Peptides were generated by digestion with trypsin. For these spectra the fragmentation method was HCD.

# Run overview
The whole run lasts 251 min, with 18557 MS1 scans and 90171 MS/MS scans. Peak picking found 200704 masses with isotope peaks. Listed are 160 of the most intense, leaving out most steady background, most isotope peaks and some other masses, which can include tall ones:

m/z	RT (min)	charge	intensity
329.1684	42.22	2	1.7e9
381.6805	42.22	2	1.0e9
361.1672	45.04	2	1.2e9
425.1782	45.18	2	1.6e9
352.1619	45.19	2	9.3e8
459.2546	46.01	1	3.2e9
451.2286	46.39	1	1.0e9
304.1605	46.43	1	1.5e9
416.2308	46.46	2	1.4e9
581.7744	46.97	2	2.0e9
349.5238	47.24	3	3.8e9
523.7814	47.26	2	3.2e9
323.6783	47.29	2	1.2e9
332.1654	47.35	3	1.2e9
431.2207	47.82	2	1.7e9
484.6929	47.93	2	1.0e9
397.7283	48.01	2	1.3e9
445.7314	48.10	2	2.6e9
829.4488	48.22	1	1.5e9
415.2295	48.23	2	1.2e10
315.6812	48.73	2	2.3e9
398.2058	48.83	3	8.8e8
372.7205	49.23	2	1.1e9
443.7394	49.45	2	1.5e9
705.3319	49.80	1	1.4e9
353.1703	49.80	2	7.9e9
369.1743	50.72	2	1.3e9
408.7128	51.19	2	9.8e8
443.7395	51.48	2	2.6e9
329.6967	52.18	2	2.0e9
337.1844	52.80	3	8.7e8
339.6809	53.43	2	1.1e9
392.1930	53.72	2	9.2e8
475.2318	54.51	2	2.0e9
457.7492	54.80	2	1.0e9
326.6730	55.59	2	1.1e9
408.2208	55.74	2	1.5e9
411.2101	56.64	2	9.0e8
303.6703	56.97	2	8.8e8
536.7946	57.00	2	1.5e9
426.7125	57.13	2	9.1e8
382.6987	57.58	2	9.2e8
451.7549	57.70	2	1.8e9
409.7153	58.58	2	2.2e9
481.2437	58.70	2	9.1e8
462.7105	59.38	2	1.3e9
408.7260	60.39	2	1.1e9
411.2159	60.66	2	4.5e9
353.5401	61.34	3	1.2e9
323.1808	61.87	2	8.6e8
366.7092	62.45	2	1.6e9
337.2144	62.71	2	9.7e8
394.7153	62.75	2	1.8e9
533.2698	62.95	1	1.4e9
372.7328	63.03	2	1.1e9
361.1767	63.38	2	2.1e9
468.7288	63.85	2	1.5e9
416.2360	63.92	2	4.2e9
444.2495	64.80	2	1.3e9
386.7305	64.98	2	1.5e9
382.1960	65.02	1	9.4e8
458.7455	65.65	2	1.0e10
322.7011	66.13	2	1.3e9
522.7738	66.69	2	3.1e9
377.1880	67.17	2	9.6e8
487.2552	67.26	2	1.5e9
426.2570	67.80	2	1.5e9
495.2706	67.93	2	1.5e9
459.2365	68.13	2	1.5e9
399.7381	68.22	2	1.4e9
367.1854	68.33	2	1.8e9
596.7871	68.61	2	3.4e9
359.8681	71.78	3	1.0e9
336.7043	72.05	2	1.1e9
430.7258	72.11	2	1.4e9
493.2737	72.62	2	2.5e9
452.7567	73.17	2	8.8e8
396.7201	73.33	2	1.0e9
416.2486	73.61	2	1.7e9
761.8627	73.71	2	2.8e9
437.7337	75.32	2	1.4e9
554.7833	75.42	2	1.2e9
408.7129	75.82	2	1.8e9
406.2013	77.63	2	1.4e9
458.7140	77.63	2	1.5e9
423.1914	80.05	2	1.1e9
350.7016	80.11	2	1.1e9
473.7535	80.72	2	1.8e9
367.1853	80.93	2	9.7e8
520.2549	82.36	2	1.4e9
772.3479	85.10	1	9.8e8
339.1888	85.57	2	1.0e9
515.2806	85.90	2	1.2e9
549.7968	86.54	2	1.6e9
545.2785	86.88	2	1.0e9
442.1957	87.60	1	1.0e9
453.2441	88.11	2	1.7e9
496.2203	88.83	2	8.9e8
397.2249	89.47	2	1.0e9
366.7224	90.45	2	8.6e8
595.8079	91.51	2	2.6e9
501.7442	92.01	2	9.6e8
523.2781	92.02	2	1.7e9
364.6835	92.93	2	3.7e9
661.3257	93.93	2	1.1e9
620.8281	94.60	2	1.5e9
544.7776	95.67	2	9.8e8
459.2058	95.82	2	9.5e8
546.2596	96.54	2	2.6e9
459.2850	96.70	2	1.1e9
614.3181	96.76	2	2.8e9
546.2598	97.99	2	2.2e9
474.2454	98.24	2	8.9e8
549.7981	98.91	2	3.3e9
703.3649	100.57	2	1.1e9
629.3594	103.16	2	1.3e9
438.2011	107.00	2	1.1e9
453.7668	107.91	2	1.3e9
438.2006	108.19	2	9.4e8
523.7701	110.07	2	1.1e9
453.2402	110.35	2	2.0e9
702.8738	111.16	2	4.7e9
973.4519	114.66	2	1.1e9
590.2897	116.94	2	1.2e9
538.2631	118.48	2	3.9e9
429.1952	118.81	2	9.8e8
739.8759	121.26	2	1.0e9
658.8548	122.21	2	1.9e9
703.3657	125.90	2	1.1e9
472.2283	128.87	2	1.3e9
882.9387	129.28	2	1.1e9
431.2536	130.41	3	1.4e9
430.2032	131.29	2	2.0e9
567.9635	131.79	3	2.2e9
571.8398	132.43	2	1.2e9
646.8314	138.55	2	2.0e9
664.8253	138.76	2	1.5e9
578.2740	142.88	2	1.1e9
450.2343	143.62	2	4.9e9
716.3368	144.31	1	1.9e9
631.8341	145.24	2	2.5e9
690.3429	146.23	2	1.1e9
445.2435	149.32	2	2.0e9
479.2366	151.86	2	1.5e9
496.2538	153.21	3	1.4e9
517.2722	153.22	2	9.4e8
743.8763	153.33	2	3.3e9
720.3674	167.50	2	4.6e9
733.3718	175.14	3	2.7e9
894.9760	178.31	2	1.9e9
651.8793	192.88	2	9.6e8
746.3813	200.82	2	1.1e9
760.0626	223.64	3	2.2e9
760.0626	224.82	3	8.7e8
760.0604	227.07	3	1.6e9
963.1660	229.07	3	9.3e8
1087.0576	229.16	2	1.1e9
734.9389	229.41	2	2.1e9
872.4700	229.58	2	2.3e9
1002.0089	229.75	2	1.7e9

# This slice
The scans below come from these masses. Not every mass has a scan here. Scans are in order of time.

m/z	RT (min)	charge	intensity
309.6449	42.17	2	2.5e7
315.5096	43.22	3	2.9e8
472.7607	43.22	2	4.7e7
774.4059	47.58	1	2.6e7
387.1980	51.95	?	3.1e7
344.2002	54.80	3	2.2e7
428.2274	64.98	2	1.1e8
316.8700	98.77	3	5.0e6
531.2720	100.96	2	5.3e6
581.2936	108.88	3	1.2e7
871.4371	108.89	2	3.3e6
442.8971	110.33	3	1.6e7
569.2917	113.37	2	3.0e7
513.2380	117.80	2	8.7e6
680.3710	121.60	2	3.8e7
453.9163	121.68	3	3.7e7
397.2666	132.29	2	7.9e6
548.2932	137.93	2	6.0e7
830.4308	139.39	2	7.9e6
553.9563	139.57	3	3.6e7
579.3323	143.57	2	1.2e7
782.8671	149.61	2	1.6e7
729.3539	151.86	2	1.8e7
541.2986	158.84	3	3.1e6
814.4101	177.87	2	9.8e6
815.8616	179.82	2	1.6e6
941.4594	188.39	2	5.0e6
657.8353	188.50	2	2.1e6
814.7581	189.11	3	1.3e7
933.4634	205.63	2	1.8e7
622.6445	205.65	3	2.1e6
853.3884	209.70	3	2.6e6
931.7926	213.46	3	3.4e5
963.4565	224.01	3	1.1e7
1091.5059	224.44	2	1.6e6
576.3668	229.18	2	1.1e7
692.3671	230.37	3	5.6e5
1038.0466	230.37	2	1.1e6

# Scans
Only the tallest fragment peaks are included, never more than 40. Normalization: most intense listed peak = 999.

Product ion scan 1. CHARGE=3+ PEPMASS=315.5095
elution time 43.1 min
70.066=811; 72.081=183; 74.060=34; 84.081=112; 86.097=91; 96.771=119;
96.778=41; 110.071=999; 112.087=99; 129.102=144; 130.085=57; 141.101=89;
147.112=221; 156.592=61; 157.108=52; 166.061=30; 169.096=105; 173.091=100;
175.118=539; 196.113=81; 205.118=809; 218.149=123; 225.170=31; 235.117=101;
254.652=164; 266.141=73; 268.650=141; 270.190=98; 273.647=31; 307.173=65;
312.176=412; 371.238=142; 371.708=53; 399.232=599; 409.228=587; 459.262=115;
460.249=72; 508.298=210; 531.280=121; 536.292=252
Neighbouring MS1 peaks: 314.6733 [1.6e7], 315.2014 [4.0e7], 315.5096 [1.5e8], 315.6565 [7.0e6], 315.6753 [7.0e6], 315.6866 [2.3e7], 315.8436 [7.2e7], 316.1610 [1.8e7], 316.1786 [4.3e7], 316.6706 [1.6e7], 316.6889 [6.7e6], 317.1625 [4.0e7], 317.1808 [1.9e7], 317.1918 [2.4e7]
Suggested sequence: RLEHPHR (almost certain, 99%)
Fragment annotation:
70.066: immonium P
86.097: immonium L/I
110.071: immonium H
112.087: immonium R-NH3
156.592: y2++
157.108: y1-H2O
175.118: y1
205.118: y3++
235.117: HP internal
268.650: b4++
270.190: b2
273.647: y4++
312.176: y2
371.238: a3
399.232: b3
409.228: y3
508.298: a4
536.292: b4

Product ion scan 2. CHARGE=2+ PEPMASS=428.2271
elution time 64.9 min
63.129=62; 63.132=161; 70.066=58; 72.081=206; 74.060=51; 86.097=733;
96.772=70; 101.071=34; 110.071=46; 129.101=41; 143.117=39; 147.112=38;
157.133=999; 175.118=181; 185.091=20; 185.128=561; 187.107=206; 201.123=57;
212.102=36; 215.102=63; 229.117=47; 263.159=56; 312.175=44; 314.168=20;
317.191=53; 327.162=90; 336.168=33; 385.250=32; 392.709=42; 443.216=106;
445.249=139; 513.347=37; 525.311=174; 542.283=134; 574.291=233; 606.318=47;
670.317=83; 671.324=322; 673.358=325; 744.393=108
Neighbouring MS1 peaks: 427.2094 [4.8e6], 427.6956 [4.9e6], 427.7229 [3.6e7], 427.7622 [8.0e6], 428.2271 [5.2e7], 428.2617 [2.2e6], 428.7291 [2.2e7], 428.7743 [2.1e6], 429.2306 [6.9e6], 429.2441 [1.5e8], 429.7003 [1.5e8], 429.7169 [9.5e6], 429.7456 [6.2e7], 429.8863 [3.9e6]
Suggested sequence: AIEVMHR (almost certain, 99%)
Fragment annotation:
72.081: immonium V
86.097: immonium L/I
110.071: immonium H
157.133: a2
175.118: y1
185.128: b2
201.123: EV-CO internal
229.117: EV internal
312.175: y2
314.168: b3
327.162: y5-H2O++
336.168: y5++
392.709: y6++
443.216: y3
542.283: y4
671.324: y5

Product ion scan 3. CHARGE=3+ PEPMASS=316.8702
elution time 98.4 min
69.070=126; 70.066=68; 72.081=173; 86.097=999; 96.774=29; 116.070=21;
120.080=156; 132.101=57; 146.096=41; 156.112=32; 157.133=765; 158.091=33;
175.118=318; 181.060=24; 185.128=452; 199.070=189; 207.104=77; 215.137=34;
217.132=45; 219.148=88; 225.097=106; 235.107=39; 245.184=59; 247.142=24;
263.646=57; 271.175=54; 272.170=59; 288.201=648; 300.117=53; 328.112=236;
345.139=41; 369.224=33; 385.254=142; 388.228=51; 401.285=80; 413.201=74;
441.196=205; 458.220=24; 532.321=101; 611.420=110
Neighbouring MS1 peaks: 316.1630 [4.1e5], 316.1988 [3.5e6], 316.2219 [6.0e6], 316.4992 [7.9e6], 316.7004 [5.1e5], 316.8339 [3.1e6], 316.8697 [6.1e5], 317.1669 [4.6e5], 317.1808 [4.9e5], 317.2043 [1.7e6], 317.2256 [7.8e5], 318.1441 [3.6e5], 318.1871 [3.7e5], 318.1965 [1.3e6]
Suggested sequence: LSHPLLLR (highly likely, 95%)
Fragment annotation:
70.066: immonium P
86.097: immonium L/I
158.091: y1-NH3
175.118: y1
271.175: y2-NH3
288.201: y2
401.285: y3
611.420: y5

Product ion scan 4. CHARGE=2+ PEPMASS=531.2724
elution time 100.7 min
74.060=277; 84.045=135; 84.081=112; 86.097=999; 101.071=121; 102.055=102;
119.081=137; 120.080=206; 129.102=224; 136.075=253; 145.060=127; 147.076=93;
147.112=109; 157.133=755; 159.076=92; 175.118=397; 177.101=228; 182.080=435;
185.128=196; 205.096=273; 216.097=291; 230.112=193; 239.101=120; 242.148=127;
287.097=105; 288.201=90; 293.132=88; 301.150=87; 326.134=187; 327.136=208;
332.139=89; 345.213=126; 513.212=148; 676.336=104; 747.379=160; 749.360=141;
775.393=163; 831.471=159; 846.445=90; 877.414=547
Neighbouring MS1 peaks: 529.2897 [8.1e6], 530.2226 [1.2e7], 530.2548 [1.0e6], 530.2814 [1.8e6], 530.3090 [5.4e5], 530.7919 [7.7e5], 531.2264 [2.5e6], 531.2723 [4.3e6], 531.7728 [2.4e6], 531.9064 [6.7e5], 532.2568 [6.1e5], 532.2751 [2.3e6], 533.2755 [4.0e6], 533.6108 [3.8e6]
Suggested sequence: TNVALQEMR (almost certain, 98%)
Fragment annotation:
74.060: a1
84.045: immonium E-H2O
86.097: immonium L/I
101.071: immonium Q
102.055: immonium E
175.118: y1
216.097: b2
676.336: y5
747.379: y6
846.445: y7

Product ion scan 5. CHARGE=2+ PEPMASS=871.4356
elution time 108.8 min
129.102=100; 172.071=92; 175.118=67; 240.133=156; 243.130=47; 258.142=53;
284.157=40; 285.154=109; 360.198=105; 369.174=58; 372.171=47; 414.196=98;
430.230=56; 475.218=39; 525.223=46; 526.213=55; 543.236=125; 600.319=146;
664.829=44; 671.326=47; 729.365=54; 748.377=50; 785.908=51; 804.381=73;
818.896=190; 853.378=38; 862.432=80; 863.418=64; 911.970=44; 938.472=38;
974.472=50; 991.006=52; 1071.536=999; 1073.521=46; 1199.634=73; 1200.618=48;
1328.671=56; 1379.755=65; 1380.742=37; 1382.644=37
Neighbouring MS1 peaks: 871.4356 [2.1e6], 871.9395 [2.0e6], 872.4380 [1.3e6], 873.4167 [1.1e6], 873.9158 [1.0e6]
Suggested sequence: GNLEEKPGLSIEDNAR (almost certain, 99%)
Fragment annotation:
172.071: b2
175.118: y1
240.133: EK-H2O internal
243.130: LE internal
258.142: EK internal
285.154: b3
360.198: y3
372.171: LEE internal
414.196: b4
475.218: y4
525.223: b5-H2O
526.213: b5-NH3
543.236: b5
600.319: y11++
671.326: b6
729.365: y13++
785.908: y14++
804.381: y7
862.432: prec-H2O++
974.472: y9
1071.536: y10
1199.634: y11
1328.671: y12

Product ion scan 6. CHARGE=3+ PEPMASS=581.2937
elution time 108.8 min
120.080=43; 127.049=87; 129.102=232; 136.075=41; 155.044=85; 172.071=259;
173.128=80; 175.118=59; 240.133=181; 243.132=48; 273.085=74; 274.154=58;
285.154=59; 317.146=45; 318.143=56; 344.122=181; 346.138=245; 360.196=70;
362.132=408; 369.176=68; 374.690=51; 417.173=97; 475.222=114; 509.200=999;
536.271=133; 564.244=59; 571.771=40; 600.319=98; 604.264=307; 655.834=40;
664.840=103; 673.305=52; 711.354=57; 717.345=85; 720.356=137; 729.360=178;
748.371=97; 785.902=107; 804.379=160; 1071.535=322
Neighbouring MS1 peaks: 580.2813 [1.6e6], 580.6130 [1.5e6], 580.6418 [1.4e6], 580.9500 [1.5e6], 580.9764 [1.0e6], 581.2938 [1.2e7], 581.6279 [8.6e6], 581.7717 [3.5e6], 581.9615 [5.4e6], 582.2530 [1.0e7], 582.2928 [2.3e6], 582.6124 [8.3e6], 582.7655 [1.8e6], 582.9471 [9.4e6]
Same neutral mass as scan 5, at another charge and at about the same time. The peaks in common include scan 5's y1, y3, y4, y7, y10, y11++, y13++ and y14++.
Suggested sequence: GNLEEKPGLSIEDNAR (almost certain, 99%)
Fragment annotation:
155.044: b2-NH3
172.071: b2
175.118: y1
243.132: LE internal
285.154: b3
360.196: y3
475.222: y4
536.271: y10++
600.319: y11++
604.264: y5
655.834: y12-H2O++
664.840: y12++
717.345: y6
720.356: y13-H2O++
729.360: y13++
785.902: y14++
804.379: y7
1071.535: y10

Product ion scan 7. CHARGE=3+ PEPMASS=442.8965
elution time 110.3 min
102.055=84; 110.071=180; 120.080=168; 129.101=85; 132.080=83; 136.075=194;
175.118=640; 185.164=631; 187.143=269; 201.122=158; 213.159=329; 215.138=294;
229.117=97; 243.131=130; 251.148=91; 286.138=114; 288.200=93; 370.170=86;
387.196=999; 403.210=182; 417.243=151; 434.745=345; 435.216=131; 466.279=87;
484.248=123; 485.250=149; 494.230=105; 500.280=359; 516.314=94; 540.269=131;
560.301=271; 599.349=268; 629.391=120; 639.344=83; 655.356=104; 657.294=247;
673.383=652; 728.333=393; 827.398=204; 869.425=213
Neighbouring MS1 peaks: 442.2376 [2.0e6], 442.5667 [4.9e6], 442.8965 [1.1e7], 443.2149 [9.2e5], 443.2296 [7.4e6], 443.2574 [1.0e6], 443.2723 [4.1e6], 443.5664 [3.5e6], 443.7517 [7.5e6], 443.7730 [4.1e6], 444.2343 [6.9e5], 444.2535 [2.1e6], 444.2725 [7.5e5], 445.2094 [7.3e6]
Suggested sequence: LHGADYAVIPDR (almost certain, 99%)
Fragment annotation:
110.071: immonium H
136.075: immonium Y
175.118: y1
185.164: VI-CO internal
213.159: VI internal
251.148: b2
370.170: y3-NH3
387.196: y3
494.230: b5
500.280: y4
599.349: y5
657.294: b6
728.333: b7
827.398: b8

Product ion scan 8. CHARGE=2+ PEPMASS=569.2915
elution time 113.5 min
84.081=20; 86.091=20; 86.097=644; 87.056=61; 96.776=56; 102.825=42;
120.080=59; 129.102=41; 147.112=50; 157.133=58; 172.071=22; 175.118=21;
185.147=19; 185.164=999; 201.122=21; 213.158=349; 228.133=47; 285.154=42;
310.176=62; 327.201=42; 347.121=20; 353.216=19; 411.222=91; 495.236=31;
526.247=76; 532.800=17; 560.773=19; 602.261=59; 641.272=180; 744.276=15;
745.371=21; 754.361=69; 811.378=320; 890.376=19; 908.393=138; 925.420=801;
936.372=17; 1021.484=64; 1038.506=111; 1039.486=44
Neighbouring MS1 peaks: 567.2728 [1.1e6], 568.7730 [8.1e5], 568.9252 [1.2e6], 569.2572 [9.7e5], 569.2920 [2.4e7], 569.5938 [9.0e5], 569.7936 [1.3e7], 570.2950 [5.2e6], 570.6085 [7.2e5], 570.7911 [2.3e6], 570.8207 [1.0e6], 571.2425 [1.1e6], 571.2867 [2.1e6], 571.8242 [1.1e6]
Suggested sequence: VLNGLDDTYK (almost certain, 99%)
Fragment annotation:
84.081: immonium K-NH3
86.097: immonium L/I
87.056: immonium N
129.102: y1-H2O
147.112: y1
172.071: NG internal
185.164: a2
213.158: b2
228.133: LN internal
285.154: LNG internal
310.176: y2
327.201: b3
411.222: y3
526.247: y4
560.773: prec-NH3++
641.272: y5
754.361: y6
811.378: y7
908.393: y8-NH3
925.420: y8
1021.484: y9-NH3
1038.506: y9

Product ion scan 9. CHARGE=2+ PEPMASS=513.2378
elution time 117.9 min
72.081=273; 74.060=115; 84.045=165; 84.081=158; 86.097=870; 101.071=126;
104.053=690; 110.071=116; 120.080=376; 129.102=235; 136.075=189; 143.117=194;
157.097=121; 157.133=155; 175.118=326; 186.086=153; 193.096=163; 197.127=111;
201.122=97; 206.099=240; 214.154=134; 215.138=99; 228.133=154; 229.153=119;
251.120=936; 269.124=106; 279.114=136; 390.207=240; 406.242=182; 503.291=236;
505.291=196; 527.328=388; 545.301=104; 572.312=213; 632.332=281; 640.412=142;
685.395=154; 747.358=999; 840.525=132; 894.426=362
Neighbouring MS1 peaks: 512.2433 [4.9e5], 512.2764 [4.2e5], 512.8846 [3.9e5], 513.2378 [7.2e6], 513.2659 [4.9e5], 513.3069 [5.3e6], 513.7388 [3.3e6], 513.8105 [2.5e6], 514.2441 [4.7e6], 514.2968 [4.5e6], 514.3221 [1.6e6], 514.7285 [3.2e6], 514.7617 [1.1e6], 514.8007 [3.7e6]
Suggested sequence: MFDELSQR (almost certain, 99%)
Fragment annotation:
84.045: immonium E-H2O
86.097: immonium L/I
101.071: immonium Q
104.053: immonium M
120.080: immonium F
175.118: y1
201.122: LS internal
251.120: a2
279.114: b2
390.207: y3
503.291: y4
632.332: y5
747.358: y6
894.426: y7

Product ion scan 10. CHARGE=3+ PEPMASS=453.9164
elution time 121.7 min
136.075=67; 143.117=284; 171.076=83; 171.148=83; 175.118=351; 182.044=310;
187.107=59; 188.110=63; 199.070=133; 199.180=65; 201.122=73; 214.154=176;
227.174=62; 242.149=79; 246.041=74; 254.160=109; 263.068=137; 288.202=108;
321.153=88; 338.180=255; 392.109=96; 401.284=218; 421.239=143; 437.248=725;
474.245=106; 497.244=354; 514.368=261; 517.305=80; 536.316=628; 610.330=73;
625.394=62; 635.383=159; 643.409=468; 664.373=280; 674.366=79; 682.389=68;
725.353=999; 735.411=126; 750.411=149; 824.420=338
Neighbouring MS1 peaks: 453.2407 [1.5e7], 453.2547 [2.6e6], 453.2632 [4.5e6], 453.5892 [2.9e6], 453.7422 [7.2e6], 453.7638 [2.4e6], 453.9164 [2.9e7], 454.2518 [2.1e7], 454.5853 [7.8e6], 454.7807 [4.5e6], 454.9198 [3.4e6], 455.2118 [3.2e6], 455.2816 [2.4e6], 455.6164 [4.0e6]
Suggested sequence: RPQDLDVVVYR (almost certain, 99%)
Fragment annotation:
136.075: immonium Y
175.118: y1
254.160: b2
321.153: y2-NH3
338.180: y2
437.248: y3
497.244: b4
536.316: y4
610.330: b5
635.383: y5
725.353: b6
750.411: y6
824.420: b7
Looks chimeric with: DM[+15.9949]EIILR, 2+, precursor 453.24. Ions: b2 263.068, y2 288.202, b3 392.109, y3 401.284, y4 514.368, y5 643.409

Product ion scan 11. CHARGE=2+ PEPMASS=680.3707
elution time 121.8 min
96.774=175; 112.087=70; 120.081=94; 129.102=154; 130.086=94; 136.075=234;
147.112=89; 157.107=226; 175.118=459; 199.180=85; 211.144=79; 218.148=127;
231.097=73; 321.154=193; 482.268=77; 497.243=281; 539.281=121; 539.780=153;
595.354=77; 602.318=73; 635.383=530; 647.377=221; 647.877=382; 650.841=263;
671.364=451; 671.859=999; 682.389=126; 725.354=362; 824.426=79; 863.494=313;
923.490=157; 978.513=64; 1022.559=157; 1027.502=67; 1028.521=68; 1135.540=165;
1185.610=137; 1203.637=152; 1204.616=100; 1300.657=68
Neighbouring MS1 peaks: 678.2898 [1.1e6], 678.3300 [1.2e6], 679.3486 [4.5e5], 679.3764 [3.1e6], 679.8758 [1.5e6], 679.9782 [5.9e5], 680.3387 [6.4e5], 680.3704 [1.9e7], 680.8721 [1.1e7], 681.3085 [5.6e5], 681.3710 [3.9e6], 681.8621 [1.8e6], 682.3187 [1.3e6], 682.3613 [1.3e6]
The same neutral mass as scan 10, in a different charge state and at about the same time. The peaks in common include scan 10's b4, b6, b7, y1 and y5.
Suggested sequence: RPQDLDVVVYR (almost certain, 99%)
Fragment annotation:
112.087: immonium R-NH3
136.075: immonium Y
157.107: y1-H2O
175.118: y1
321.154: y2-NH3
497.243: b4
602.318: y10++
635.383: y5
671.364: prec-H2O++
671.859: prec-NH3++
725.354: b6
824.426: b7
863.494: y7
923.490: b8
978.513: y8
1022.559: b9
1185.610: b10
1203.637: y10

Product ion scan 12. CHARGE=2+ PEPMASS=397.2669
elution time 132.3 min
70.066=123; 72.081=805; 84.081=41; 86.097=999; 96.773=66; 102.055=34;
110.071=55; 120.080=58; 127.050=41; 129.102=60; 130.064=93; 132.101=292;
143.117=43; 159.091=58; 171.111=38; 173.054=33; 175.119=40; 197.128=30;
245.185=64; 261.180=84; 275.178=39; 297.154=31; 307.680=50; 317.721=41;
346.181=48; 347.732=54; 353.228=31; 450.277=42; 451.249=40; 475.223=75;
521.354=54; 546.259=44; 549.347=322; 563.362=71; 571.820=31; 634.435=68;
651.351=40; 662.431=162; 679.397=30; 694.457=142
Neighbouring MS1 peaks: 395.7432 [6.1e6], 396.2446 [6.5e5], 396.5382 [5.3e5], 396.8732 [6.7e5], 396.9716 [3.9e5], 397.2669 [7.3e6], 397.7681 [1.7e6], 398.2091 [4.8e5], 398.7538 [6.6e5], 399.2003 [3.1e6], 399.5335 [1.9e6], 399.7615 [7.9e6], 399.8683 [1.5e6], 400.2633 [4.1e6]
Suggested sequence: VPRPVLL (highly likely, 95%)
Fragment annotation:
70.066: immonium P
72.081: immonium V
86.097: immonium L/I
132.101: y1
197.128: b2
245.185: y2
275.178: b5++
347.732: y6++
353.228: b3
450.277: b4
521.354: a5
549.347: b5
563.362: PRPVL internal
634.435: a6
662.431: b6
694.457: y6

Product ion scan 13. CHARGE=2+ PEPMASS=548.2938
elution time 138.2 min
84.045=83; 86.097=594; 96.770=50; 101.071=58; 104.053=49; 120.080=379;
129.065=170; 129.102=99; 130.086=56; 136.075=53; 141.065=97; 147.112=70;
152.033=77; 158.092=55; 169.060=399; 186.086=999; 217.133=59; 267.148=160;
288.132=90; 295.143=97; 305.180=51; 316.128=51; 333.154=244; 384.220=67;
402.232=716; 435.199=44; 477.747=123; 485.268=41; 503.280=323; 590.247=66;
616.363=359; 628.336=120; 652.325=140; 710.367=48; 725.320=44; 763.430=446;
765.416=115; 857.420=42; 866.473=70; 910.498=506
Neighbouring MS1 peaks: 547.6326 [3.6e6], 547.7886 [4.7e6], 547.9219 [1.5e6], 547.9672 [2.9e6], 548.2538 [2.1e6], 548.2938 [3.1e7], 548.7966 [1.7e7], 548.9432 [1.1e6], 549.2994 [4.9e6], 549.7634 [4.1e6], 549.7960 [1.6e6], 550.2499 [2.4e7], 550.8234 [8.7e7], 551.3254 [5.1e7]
Suggested sequence: GQFFITPGTK (almost certain, 99%)
Fragment annotation:
84.045: immonium Q-NH3
86.097: immonium L/I
101.071: immonium Q
120.080: immonium F
129.102: y1-H2O
130.086: y1-NH3
147.112: y1
158.092: a2
169.060: b2-NH3
186.086: b2
267.148: FF-CO internal
295.143: FF internal
305.180: y3
316.128: b3-NH3
333.154: b3
384.220: y4-H2O
402.232: y4
485.268: y5-H2O
503.280: y5
616.363: y6
763.430: y7
910.498: y8

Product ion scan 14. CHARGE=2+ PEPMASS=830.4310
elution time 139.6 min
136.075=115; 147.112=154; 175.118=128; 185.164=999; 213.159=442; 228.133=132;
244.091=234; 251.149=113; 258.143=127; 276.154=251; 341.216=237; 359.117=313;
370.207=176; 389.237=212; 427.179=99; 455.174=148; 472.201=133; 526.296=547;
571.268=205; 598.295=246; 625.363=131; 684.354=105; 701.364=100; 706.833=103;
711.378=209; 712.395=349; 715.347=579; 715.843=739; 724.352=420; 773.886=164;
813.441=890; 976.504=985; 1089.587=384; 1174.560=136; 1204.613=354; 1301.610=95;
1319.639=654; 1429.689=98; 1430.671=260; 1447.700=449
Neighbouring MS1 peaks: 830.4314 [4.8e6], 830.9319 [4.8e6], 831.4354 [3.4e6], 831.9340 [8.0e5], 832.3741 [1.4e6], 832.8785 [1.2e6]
Suggested sequence: LVQDDLYTSVHIEK (almost certain, 99%)
Fragment annotation:
136.075: immonium Y
147.112: y1
185.164: a2
213.159: b2
228.133: VQ internal
244.091: QD internal
251.149: HI internal
258.143: y2-H2O
276.154: y2
341.216: b3
359.117: QDD internal
389.237: y3
472.201: QDDL internal
526.296: y4
571.268: b5
625.363: y5
684.354: b6
712.395: y6
715.347: y12-H2O++
715.843: y12-NH3++
724.352: y12++
773.886: y13++
813.441: y7
976.504: y8
1089.587: y9
1204.613: y10
1319.639: y11
1429.689: y12-H2O
1430.671: y12-NH3
1447.700: y12

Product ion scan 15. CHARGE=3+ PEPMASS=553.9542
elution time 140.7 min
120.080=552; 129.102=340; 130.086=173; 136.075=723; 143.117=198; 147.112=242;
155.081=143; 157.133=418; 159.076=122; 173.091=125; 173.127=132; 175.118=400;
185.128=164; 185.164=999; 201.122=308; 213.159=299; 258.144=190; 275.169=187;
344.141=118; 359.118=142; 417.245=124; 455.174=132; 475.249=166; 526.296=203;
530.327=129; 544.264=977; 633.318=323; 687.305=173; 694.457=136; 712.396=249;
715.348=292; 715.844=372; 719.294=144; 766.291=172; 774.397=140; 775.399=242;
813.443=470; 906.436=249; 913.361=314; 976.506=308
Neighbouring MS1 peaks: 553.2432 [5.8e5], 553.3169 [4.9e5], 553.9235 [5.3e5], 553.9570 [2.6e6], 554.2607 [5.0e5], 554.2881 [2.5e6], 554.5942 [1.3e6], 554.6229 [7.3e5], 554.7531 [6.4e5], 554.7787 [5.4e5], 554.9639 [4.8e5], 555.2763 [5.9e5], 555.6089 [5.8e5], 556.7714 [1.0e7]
Same neutral mass as scan 14, at another charge. The peaks in common include that scan's b2, y1, y4, y6, y7 and y8.
Suggested sequence: LVQDDLYTSVHIEK (highly likely, 90%)
Fragment annotation:
129.102: y1-H2O
130.086: y1-NH3
136.075: immonium Y
147.112: y1
185.164: a2
213.159: b2
258.144: y2-H2O
344.141: DDL internal
359.118: QDD internal
526.296: y4
712.396: y6
715.348: y12-H2O++
715.844: y12-NH3++
813.443: y7
976.506: y8

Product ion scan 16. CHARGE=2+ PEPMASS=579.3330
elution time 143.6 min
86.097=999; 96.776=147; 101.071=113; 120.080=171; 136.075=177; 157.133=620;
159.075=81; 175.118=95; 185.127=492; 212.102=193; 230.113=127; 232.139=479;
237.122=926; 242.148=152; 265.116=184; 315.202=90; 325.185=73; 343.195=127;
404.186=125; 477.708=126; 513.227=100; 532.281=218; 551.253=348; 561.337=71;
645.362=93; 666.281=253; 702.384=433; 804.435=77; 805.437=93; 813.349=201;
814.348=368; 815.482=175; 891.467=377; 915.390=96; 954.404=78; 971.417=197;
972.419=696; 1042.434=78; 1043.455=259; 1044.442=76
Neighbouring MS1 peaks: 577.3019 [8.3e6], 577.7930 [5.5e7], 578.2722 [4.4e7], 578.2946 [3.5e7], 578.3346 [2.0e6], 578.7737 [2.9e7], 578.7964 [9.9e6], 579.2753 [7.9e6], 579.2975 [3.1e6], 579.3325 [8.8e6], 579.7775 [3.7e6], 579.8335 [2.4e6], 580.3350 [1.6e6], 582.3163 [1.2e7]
Suggested sequence: GTALLGIGVGSGR (almost certain, 99%)
Fragment annotation:
86.097: immonium L/I
159.075: b2
175.118: y1
212.102: b3-H2O
230.113: b3
232.139: y2
315.202: a4
325.185: b4-H2O
343.195: b4
532.281: y6
645.362: y7
702.384: y8

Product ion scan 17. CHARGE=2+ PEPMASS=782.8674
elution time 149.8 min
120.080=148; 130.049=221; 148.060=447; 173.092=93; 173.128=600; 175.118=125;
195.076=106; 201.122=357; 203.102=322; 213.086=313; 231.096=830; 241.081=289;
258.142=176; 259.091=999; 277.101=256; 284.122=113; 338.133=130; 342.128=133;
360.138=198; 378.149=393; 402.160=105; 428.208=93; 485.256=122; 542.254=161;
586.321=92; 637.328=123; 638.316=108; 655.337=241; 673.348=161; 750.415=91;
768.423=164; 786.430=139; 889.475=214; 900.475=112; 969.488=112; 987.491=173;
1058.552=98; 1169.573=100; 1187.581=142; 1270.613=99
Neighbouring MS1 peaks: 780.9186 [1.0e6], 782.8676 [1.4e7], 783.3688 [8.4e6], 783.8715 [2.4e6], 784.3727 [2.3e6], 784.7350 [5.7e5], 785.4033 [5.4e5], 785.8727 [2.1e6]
Suggested sequence: SIGSTGGLLNSAETEE (almost certain, 99%)
Fragment annotation:
130.049: y1-H2O
148.060: y1
173.128: a2
201.122: b2
203.102: ET-CO internal
213.086: ET-H2O internal
231.096: ET internal
258.142: b3
259.091: y2-H2O
277.101: y2
360.138: y3-H2O
378.149: y3
402.160: NSAE internal
428.208: b5-H2O
542.254: b7-H2O
655.337: b8-H2O
673.348: b8
768.423: b9-H2O
786.430: b9
900.475: b10
969.488: b11-H2O
1169.573: b13-H2O
1187.581: b13
1270.613: b14-H2O

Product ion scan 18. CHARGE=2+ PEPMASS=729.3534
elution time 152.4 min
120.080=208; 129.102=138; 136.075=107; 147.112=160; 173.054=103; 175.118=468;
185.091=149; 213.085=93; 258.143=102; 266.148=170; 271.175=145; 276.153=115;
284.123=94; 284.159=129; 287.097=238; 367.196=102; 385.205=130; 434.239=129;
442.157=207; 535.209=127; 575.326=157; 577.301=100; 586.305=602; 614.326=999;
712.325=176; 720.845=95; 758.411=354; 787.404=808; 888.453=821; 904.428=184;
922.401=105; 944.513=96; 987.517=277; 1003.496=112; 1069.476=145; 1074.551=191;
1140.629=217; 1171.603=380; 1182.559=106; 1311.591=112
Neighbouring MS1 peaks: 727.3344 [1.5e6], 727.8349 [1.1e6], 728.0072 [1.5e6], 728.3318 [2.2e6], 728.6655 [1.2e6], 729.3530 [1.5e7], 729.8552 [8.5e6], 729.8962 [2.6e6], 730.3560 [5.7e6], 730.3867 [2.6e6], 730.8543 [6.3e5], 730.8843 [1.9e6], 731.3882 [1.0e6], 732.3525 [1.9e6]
Suggested sequence: unidentified

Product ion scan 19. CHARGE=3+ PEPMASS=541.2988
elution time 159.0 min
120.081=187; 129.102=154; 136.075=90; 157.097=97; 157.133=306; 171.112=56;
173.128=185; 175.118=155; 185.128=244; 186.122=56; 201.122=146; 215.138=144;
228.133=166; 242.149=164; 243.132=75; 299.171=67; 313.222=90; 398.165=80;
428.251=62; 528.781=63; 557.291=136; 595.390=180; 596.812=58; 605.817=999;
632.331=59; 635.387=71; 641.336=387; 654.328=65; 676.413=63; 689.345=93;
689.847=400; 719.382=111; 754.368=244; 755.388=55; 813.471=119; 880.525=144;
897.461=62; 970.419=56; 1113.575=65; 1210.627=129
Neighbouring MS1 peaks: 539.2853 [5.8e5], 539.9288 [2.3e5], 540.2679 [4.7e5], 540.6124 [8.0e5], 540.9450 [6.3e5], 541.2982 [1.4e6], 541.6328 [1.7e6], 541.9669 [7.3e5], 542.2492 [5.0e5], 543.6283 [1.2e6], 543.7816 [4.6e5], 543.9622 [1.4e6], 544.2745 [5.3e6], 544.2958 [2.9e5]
Suggested sequence: LAGVAPGGADHFLQLR (almost certain, 99%)
Fragment annotation:
120.081: immonium F
129.102: GV-CO internal
157.097: GV internal
157.133: a2
171.112: VA internal
175.118: y1
185.128: b2
228.133: AGV internal
242.149: b3
299.171: AGVA internal
398.165: PGGAD internal
528.781: y9++
557.291: y10++
596.812: y11-H2O++
605.817: y11++
632.331: y12-H2O++
641.336: y12++
676.413: y5
719.382: y14++
813.471: y6
1113.575: y10
1210.627: y11

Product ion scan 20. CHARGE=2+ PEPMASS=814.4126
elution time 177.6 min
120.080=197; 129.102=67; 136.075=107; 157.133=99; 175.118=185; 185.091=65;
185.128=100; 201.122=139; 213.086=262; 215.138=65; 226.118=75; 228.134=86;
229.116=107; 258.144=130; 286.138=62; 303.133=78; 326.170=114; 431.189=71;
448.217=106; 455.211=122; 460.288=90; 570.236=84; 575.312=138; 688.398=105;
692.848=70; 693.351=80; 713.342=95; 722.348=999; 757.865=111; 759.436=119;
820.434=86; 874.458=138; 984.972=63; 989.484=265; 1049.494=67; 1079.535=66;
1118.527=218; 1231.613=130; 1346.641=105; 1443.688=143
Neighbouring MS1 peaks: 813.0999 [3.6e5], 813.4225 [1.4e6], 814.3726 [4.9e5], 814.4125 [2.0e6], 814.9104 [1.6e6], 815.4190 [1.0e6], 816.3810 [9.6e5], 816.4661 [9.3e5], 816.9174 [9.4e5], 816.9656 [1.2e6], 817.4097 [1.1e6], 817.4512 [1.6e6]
Suggested sequence: IAPDLEDDAIDTIAR (almost certain, 99%)
Fragment annotation:
157.133: a2
175.118: y1
185.091: PD-CO internal
185.128: b2
201.122: DL-CO internal
213.086: PD internal
215.138: TI internal
229.116: DL internal
326.170: PDL internal
455.211: PDLE internal
460.288: y4
570.236: PDLED internal
575.312: y5
688.398: y6
713.342: y13-H2O++
722.348: y13++
757.865: y14++
759.436: y7
874.458: y8
989.484: y9
1118.527: y10
1231.613: y11
1346.641: y12
1443.688: y13

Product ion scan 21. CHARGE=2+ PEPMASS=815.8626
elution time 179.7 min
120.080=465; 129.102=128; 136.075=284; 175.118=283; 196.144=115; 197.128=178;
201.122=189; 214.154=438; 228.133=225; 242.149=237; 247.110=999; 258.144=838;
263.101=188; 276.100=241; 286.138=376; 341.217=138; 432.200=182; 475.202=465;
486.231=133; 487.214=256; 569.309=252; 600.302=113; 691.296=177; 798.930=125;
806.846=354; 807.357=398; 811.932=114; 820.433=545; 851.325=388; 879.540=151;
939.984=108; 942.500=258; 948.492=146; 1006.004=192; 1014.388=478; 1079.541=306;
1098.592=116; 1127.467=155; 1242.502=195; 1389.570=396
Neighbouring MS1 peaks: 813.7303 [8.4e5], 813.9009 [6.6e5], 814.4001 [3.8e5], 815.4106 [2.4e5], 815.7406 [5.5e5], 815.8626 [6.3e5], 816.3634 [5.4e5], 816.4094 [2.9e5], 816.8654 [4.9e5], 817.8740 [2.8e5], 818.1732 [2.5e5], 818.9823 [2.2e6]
Suggested sequence: QIFDLYC[+57.0215]C[+57.0215]VRPC[+57.0215] (almost certain, 99%)
Fragment annotation:
120.080: immonium F
136.075: immonium Y
214.154: a2
242.149: b2
263.101: FD internal
276.100: y2
432.200: y3
486.231: b4-H2O
487.214: b4-NH3
600.302: b5-NH3
691.296: y5
806.846: prec-H2O++
851.325: y6
1014.388: y7
1127.467: y8
1242.502: y9
1389.570: y10

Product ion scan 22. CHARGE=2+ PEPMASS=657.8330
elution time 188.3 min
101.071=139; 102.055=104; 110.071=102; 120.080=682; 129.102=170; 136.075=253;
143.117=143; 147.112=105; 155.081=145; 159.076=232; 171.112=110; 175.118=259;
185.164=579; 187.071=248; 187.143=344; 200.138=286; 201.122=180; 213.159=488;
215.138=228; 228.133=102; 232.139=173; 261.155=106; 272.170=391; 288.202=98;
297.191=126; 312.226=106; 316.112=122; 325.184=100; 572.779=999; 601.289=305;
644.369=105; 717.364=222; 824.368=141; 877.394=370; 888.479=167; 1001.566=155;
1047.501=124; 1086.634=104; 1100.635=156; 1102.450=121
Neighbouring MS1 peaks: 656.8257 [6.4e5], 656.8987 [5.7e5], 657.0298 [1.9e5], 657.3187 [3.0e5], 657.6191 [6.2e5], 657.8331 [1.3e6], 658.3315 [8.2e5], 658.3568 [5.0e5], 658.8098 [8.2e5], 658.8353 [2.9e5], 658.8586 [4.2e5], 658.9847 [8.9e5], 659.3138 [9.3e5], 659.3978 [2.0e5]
Suggested sequence: LGPGLC[+57.0215]GWLEGR (almost certain, 99%)
Fragment annotation:
102.055: immonium E
143.117: a2
171.112: b2
175.118: y1
232.139: y2
297.191: a4
325.184: b4
572.779: y10++
601.289: y11++
717.364: y6
877.394: y7
1047.501: y9

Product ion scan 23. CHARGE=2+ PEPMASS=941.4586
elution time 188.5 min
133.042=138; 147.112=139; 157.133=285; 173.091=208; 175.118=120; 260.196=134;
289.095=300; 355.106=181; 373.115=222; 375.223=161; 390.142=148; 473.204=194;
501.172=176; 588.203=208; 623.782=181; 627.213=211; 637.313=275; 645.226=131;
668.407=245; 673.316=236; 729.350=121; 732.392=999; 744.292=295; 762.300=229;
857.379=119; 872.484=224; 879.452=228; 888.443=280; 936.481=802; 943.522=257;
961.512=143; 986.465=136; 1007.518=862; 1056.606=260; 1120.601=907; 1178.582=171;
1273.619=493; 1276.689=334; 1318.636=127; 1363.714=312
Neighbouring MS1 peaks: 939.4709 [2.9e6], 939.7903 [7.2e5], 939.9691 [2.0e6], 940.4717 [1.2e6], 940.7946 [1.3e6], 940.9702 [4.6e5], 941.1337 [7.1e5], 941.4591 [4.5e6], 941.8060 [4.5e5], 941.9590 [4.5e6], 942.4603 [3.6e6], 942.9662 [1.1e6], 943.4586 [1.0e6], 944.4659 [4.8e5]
Suggested sequence: no confident match

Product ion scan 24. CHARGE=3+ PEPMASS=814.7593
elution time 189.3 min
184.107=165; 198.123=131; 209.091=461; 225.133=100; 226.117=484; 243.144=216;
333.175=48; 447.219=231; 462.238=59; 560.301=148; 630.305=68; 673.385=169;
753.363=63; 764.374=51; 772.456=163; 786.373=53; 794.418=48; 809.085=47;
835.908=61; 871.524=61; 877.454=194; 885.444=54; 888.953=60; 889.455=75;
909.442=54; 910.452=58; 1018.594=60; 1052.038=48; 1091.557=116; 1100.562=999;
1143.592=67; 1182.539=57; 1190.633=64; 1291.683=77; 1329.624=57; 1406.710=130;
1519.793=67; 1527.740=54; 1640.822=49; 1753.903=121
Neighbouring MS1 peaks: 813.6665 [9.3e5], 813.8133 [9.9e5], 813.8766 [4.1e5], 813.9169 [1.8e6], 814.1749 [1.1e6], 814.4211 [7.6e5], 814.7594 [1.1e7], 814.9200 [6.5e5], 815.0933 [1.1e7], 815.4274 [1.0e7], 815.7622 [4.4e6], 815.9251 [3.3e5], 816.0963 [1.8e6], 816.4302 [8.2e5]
Suggested sequence: unassigned

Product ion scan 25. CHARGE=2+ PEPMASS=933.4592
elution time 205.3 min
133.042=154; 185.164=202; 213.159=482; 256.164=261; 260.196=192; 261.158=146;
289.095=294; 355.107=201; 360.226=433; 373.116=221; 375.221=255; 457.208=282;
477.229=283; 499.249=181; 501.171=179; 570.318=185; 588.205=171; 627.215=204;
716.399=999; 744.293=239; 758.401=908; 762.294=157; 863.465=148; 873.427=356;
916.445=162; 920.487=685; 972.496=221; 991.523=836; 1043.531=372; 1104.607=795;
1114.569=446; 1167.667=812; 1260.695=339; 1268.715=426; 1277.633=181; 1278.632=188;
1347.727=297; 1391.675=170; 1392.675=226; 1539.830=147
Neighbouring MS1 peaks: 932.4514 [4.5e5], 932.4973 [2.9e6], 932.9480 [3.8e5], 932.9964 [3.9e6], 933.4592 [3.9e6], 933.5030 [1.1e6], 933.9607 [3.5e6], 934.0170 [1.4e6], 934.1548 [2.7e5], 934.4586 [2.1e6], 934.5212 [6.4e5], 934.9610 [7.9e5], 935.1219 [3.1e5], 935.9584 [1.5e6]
Suggested sequence: no peptide assigned

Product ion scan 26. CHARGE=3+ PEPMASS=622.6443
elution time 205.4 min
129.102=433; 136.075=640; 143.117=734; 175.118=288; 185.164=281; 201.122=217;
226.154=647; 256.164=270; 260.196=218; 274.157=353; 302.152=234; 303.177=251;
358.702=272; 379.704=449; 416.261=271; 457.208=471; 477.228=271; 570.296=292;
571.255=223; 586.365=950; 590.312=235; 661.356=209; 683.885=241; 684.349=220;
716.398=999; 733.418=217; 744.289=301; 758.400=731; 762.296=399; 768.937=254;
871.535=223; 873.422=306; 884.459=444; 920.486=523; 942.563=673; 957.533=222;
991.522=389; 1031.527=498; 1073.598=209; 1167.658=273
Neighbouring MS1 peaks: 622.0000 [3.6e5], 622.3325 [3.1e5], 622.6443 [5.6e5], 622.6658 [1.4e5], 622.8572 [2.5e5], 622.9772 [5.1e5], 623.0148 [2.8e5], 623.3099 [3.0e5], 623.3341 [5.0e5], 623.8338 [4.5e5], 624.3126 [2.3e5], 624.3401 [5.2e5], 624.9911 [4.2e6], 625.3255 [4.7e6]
Suggested sequence: unidentified

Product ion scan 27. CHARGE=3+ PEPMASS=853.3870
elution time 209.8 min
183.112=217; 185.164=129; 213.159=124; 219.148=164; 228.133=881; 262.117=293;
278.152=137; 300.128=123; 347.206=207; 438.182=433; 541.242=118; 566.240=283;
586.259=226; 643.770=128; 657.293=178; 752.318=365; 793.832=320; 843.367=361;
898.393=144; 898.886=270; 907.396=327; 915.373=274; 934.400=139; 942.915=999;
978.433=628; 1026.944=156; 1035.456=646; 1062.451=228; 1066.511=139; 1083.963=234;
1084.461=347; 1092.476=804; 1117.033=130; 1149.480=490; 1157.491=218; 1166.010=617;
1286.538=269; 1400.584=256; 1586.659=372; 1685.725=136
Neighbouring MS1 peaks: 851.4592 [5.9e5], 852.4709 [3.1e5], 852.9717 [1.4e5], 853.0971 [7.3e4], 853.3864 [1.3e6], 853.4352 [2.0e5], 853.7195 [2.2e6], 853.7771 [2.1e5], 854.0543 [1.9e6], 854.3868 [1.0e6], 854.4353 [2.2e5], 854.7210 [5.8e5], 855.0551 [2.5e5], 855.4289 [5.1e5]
Suggested sequence: AGVFNNAAQVWNHSFYWQC[+57.0215]MK (almost certain, 99%)
Fragment annotation:
228.133: b3
262.117: FN internal
278.152: y2
300.128: NNA internal
438.182: y3
566.240: y4
586.259: b6-NH3
643.770: y9++
657.293: b7-NH3
752.318: y5
793.832: y11++
843.367: y12++
898.393: y13-H2O++
898.886: y13-NH3++
907.396: y13++
915.373: y6
934.400: y14-NH3++
942.915: y14++
978.433: y15++
1026.944: y16-NH3++
1035.456: y16++
1062.451: y7
1083.963: y17-NH3++
1084.461: y17-NH3++ M+1
1092.476: y17++
1149.480: y8
1157.491: y18-NH3++
1166.010: y18++
1286.538: y9
1400.584: y10
1586.659: y11
1685.725: y12

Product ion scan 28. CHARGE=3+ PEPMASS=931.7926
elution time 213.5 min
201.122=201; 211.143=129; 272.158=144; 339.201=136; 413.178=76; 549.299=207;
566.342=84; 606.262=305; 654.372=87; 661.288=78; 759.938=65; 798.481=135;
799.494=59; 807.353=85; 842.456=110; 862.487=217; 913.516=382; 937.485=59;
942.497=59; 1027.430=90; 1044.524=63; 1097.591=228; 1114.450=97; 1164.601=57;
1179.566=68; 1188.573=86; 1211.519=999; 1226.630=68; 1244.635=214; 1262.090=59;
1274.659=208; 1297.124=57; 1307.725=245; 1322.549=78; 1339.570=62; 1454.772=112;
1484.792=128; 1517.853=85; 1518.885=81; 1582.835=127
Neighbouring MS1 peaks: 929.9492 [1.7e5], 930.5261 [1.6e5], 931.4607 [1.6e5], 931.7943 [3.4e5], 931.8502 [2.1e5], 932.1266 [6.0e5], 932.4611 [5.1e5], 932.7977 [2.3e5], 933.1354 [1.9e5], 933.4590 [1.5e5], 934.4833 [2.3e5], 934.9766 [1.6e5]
Suggested sequence: SLAFNLFLHNSPLQPSGYC[+57.0215]EEELK (highly likely, 90%)
Fragment annotation:
201.122: b2
211.143: PL internal
272.158: b3
339.201: PLQ internal
606.262: y10++
661.288: y11-H2O++
807.353: y6
1027.430: y8
1179.566: y20-NH3++
1211.519: y10
1226.630: b11-H2O
1244.635: b11
1297.124: y22++
1322.549: y11-NH3
1339.570: y11
1454.772: b13
1582.835: b14

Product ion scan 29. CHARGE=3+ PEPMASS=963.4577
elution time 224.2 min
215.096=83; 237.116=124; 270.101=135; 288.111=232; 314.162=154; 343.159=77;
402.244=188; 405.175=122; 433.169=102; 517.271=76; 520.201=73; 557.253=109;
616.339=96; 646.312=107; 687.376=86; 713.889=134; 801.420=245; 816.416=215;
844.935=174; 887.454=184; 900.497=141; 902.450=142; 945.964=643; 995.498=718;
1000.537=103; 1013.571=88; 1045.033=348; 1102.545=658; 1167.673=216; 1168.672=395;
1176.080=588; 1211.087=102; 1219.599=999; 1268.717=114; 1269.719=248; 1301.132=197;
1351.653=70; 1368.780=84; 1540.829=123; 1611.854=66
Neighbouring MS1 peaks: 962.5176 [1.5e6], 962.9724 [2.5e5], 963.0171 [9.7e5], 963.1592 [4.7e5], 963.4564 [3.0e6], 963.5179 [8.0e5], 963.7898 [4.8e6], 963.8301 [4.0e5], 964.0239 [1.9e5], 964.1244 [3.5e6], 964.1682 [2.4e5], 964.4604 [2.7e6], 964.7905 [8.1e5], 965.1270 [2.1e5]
Suggested sequence: none found

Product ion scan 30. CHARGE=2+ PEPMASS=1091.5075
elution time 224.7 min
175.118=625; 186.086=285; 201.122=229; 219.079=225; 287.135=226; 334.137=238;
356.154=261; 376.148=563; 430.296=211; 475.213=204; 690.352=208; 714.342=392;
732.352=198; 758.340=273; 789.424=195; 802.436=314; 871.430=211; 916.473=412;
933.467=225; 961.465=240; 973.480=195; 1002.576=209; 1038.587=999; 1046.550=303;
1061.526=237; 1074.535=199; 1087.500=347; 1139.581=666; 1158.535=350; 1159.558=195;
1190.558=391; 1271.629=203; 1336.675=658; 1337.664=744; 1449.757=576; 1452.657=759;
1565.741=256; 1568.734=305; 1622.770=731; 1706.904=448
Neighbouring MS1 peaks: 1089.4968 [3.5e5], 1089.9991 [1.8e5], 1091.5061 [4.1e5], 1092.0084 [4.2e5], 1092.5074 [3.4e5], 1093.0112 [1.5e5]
Suggested sequence: NATSWGIDFEQMEQDGLLK (almost certain, 99%)
Fragment annotation:
186.086: b2
287.135: b3
356.154: b4-H2O
430.296: y4
802.436: y7
933.467: y8
1061.526: y9
1190.558: y10
1452.657: y12
1565.741: y13
1622.770: y14

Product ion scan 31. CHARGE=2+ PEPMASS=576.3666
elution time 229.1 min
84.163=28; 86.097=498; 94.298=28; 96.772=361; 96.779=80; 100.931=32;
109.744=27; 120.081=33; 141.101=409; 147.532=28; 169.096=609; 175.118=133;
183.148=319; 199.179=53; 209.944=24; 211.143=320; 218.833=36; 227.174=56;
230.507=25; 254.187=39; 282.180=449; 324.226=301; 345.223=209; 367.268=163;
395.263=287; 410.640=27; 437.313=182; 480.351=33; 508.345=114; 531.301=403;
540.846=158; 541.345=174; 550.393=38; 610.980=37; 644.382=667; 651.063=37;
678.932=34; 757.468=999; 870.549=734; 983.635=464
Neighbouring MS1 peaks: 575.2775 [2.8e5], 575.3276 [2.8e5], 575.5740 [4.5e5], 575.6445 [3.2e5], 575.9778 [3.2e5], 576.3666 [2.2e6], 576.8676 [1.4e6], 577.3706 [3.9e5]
Suggested sequence: APLLLLWGIR (almost certain, 99%)
Fragment annotation:
86.097: immonium L/I
141.101: a2
169.096: b2
175.118: y1
183.148: PL-CO internal
199.179: LL-CO internal
211.143: PL internal
227.174: LL internal
254.187: a3
282.180: b3
324.226: PLL internal
345.223: y3
367.268: a4
395.263: b4
437.313: PLLL internal
480.351: a5
508.345: b5
531.301: y4
540.846: y9++
541.345: y9++ M+1
550.393: PLLLL internal
644.382: y5
757.468: y6
870.549: y7
983.635: y8

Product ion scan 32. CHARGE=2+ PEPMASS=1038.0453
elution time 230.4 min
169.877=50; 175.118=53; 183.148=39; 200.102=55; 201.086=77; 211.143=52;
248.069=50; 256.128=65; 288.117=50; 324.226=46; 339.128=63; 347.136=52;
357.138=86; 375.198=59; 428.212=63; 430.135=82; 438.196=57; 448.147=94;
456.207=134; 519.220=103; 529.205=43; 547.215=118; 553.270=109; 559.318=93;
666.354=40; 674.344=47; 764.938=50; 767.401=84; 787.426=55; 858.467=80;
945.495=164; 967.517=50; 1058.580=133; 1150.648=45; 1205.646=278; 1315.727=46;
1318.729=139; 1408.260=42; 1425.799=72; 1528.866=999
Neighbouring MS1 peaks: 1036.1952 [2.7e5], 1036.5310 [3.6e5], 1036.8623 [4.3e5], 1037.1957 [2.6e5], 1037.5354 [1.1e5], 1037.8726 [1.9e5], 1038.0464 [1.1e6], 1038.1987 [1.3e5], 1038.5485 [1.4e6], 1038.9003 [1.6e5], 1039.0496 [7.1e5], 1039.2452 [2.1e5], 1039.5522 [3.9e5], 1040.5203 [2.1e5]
Suggested sequence: AESC[+57.0215]VPIIFLSALDAIAER (almost certain, 99%)
Fragment annotation:
175.118: y1
183.148: PI-CO internal
201.086: b2
211.143: PI internal
248.069: SC[+57.0215] internal
288.117: b3
324.226: PII internal
347.136: SC[+57.0215]V internal
375.198: y3
430.135: b4-H2O
448.147: b4
519.220: a5
529.205: b5-H2O
547.215: b5
559.318: y5
674.344: y6
764.938: y14++
787.426: y7
858.467: y8
945.495: y9
1058.580: y10
1205.646: y11
1318.729: y12
1528.866: y14

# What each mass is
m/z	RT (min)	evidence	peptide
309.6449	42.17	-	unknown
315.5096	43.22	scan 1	RLEHPHR
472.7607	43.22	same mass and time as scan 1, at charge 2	RLEHPHR
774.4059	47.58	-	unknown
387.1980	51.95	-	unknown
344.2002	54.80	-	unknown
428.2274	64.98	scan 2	AIEVMHR
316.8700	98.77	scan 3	LSHPLLLR
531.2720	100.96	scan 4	TNVALQEMR
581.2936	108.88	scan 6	GNLEEKPGLSIEDNAR
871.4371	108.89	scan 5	GNLEEKPGLSIEDNAR
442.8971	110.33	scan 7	LHGADYAVIPDR
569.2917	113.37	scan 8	VLNGLDDTYK
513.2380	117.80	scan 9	MFDELSQR
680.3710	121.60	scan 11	RPQDLDVVVYR
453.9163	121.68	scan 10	RPQDLDVVVYR
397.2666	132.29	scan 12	VPRPVLL
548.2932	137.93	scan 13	GQFFITPGTK
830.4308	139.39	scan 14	LVQDDLYTSVHIEK
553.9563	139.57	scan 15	LVQDDLYTSVHIEK
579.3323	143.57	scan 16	GTALLGIGVGSGR
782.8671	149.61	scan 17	SIGSTGGLLNSAETEE
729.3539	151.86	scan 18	unknown
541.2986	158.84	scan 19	LAGVAPGGADHFLQLR
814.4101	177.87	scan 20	IAPDLEDDAIDTIAR
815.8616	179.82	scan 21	QIFDLYC[+57.0215]C[+57.0215]VRPC[+57.0215]
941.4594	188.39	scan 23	unknown
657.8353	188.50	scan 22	LGPGLC[+57.0215]GWLEGR
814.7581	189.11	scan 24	unknown
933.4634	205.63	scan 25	unknown
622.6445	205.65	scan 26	unknown
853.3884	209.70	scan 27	AGVFNNAAQVWNHSFYWQC[+57.0215]MK
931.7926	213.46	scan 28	SLAFNLFLHNSPLQPSGYC[+57.0215]EEELK
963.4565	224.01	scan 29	unknown
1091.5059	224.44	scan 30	NATSWGIDFEQMEQDGLLK
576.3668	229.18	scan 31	APLLLLWGIR
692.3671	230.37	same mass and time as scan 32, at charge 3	AESC[+57.0215]VPIIFLSALDAIAER
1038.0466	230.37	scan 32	AESC[+57.0215]VPIIFLSALDAIAER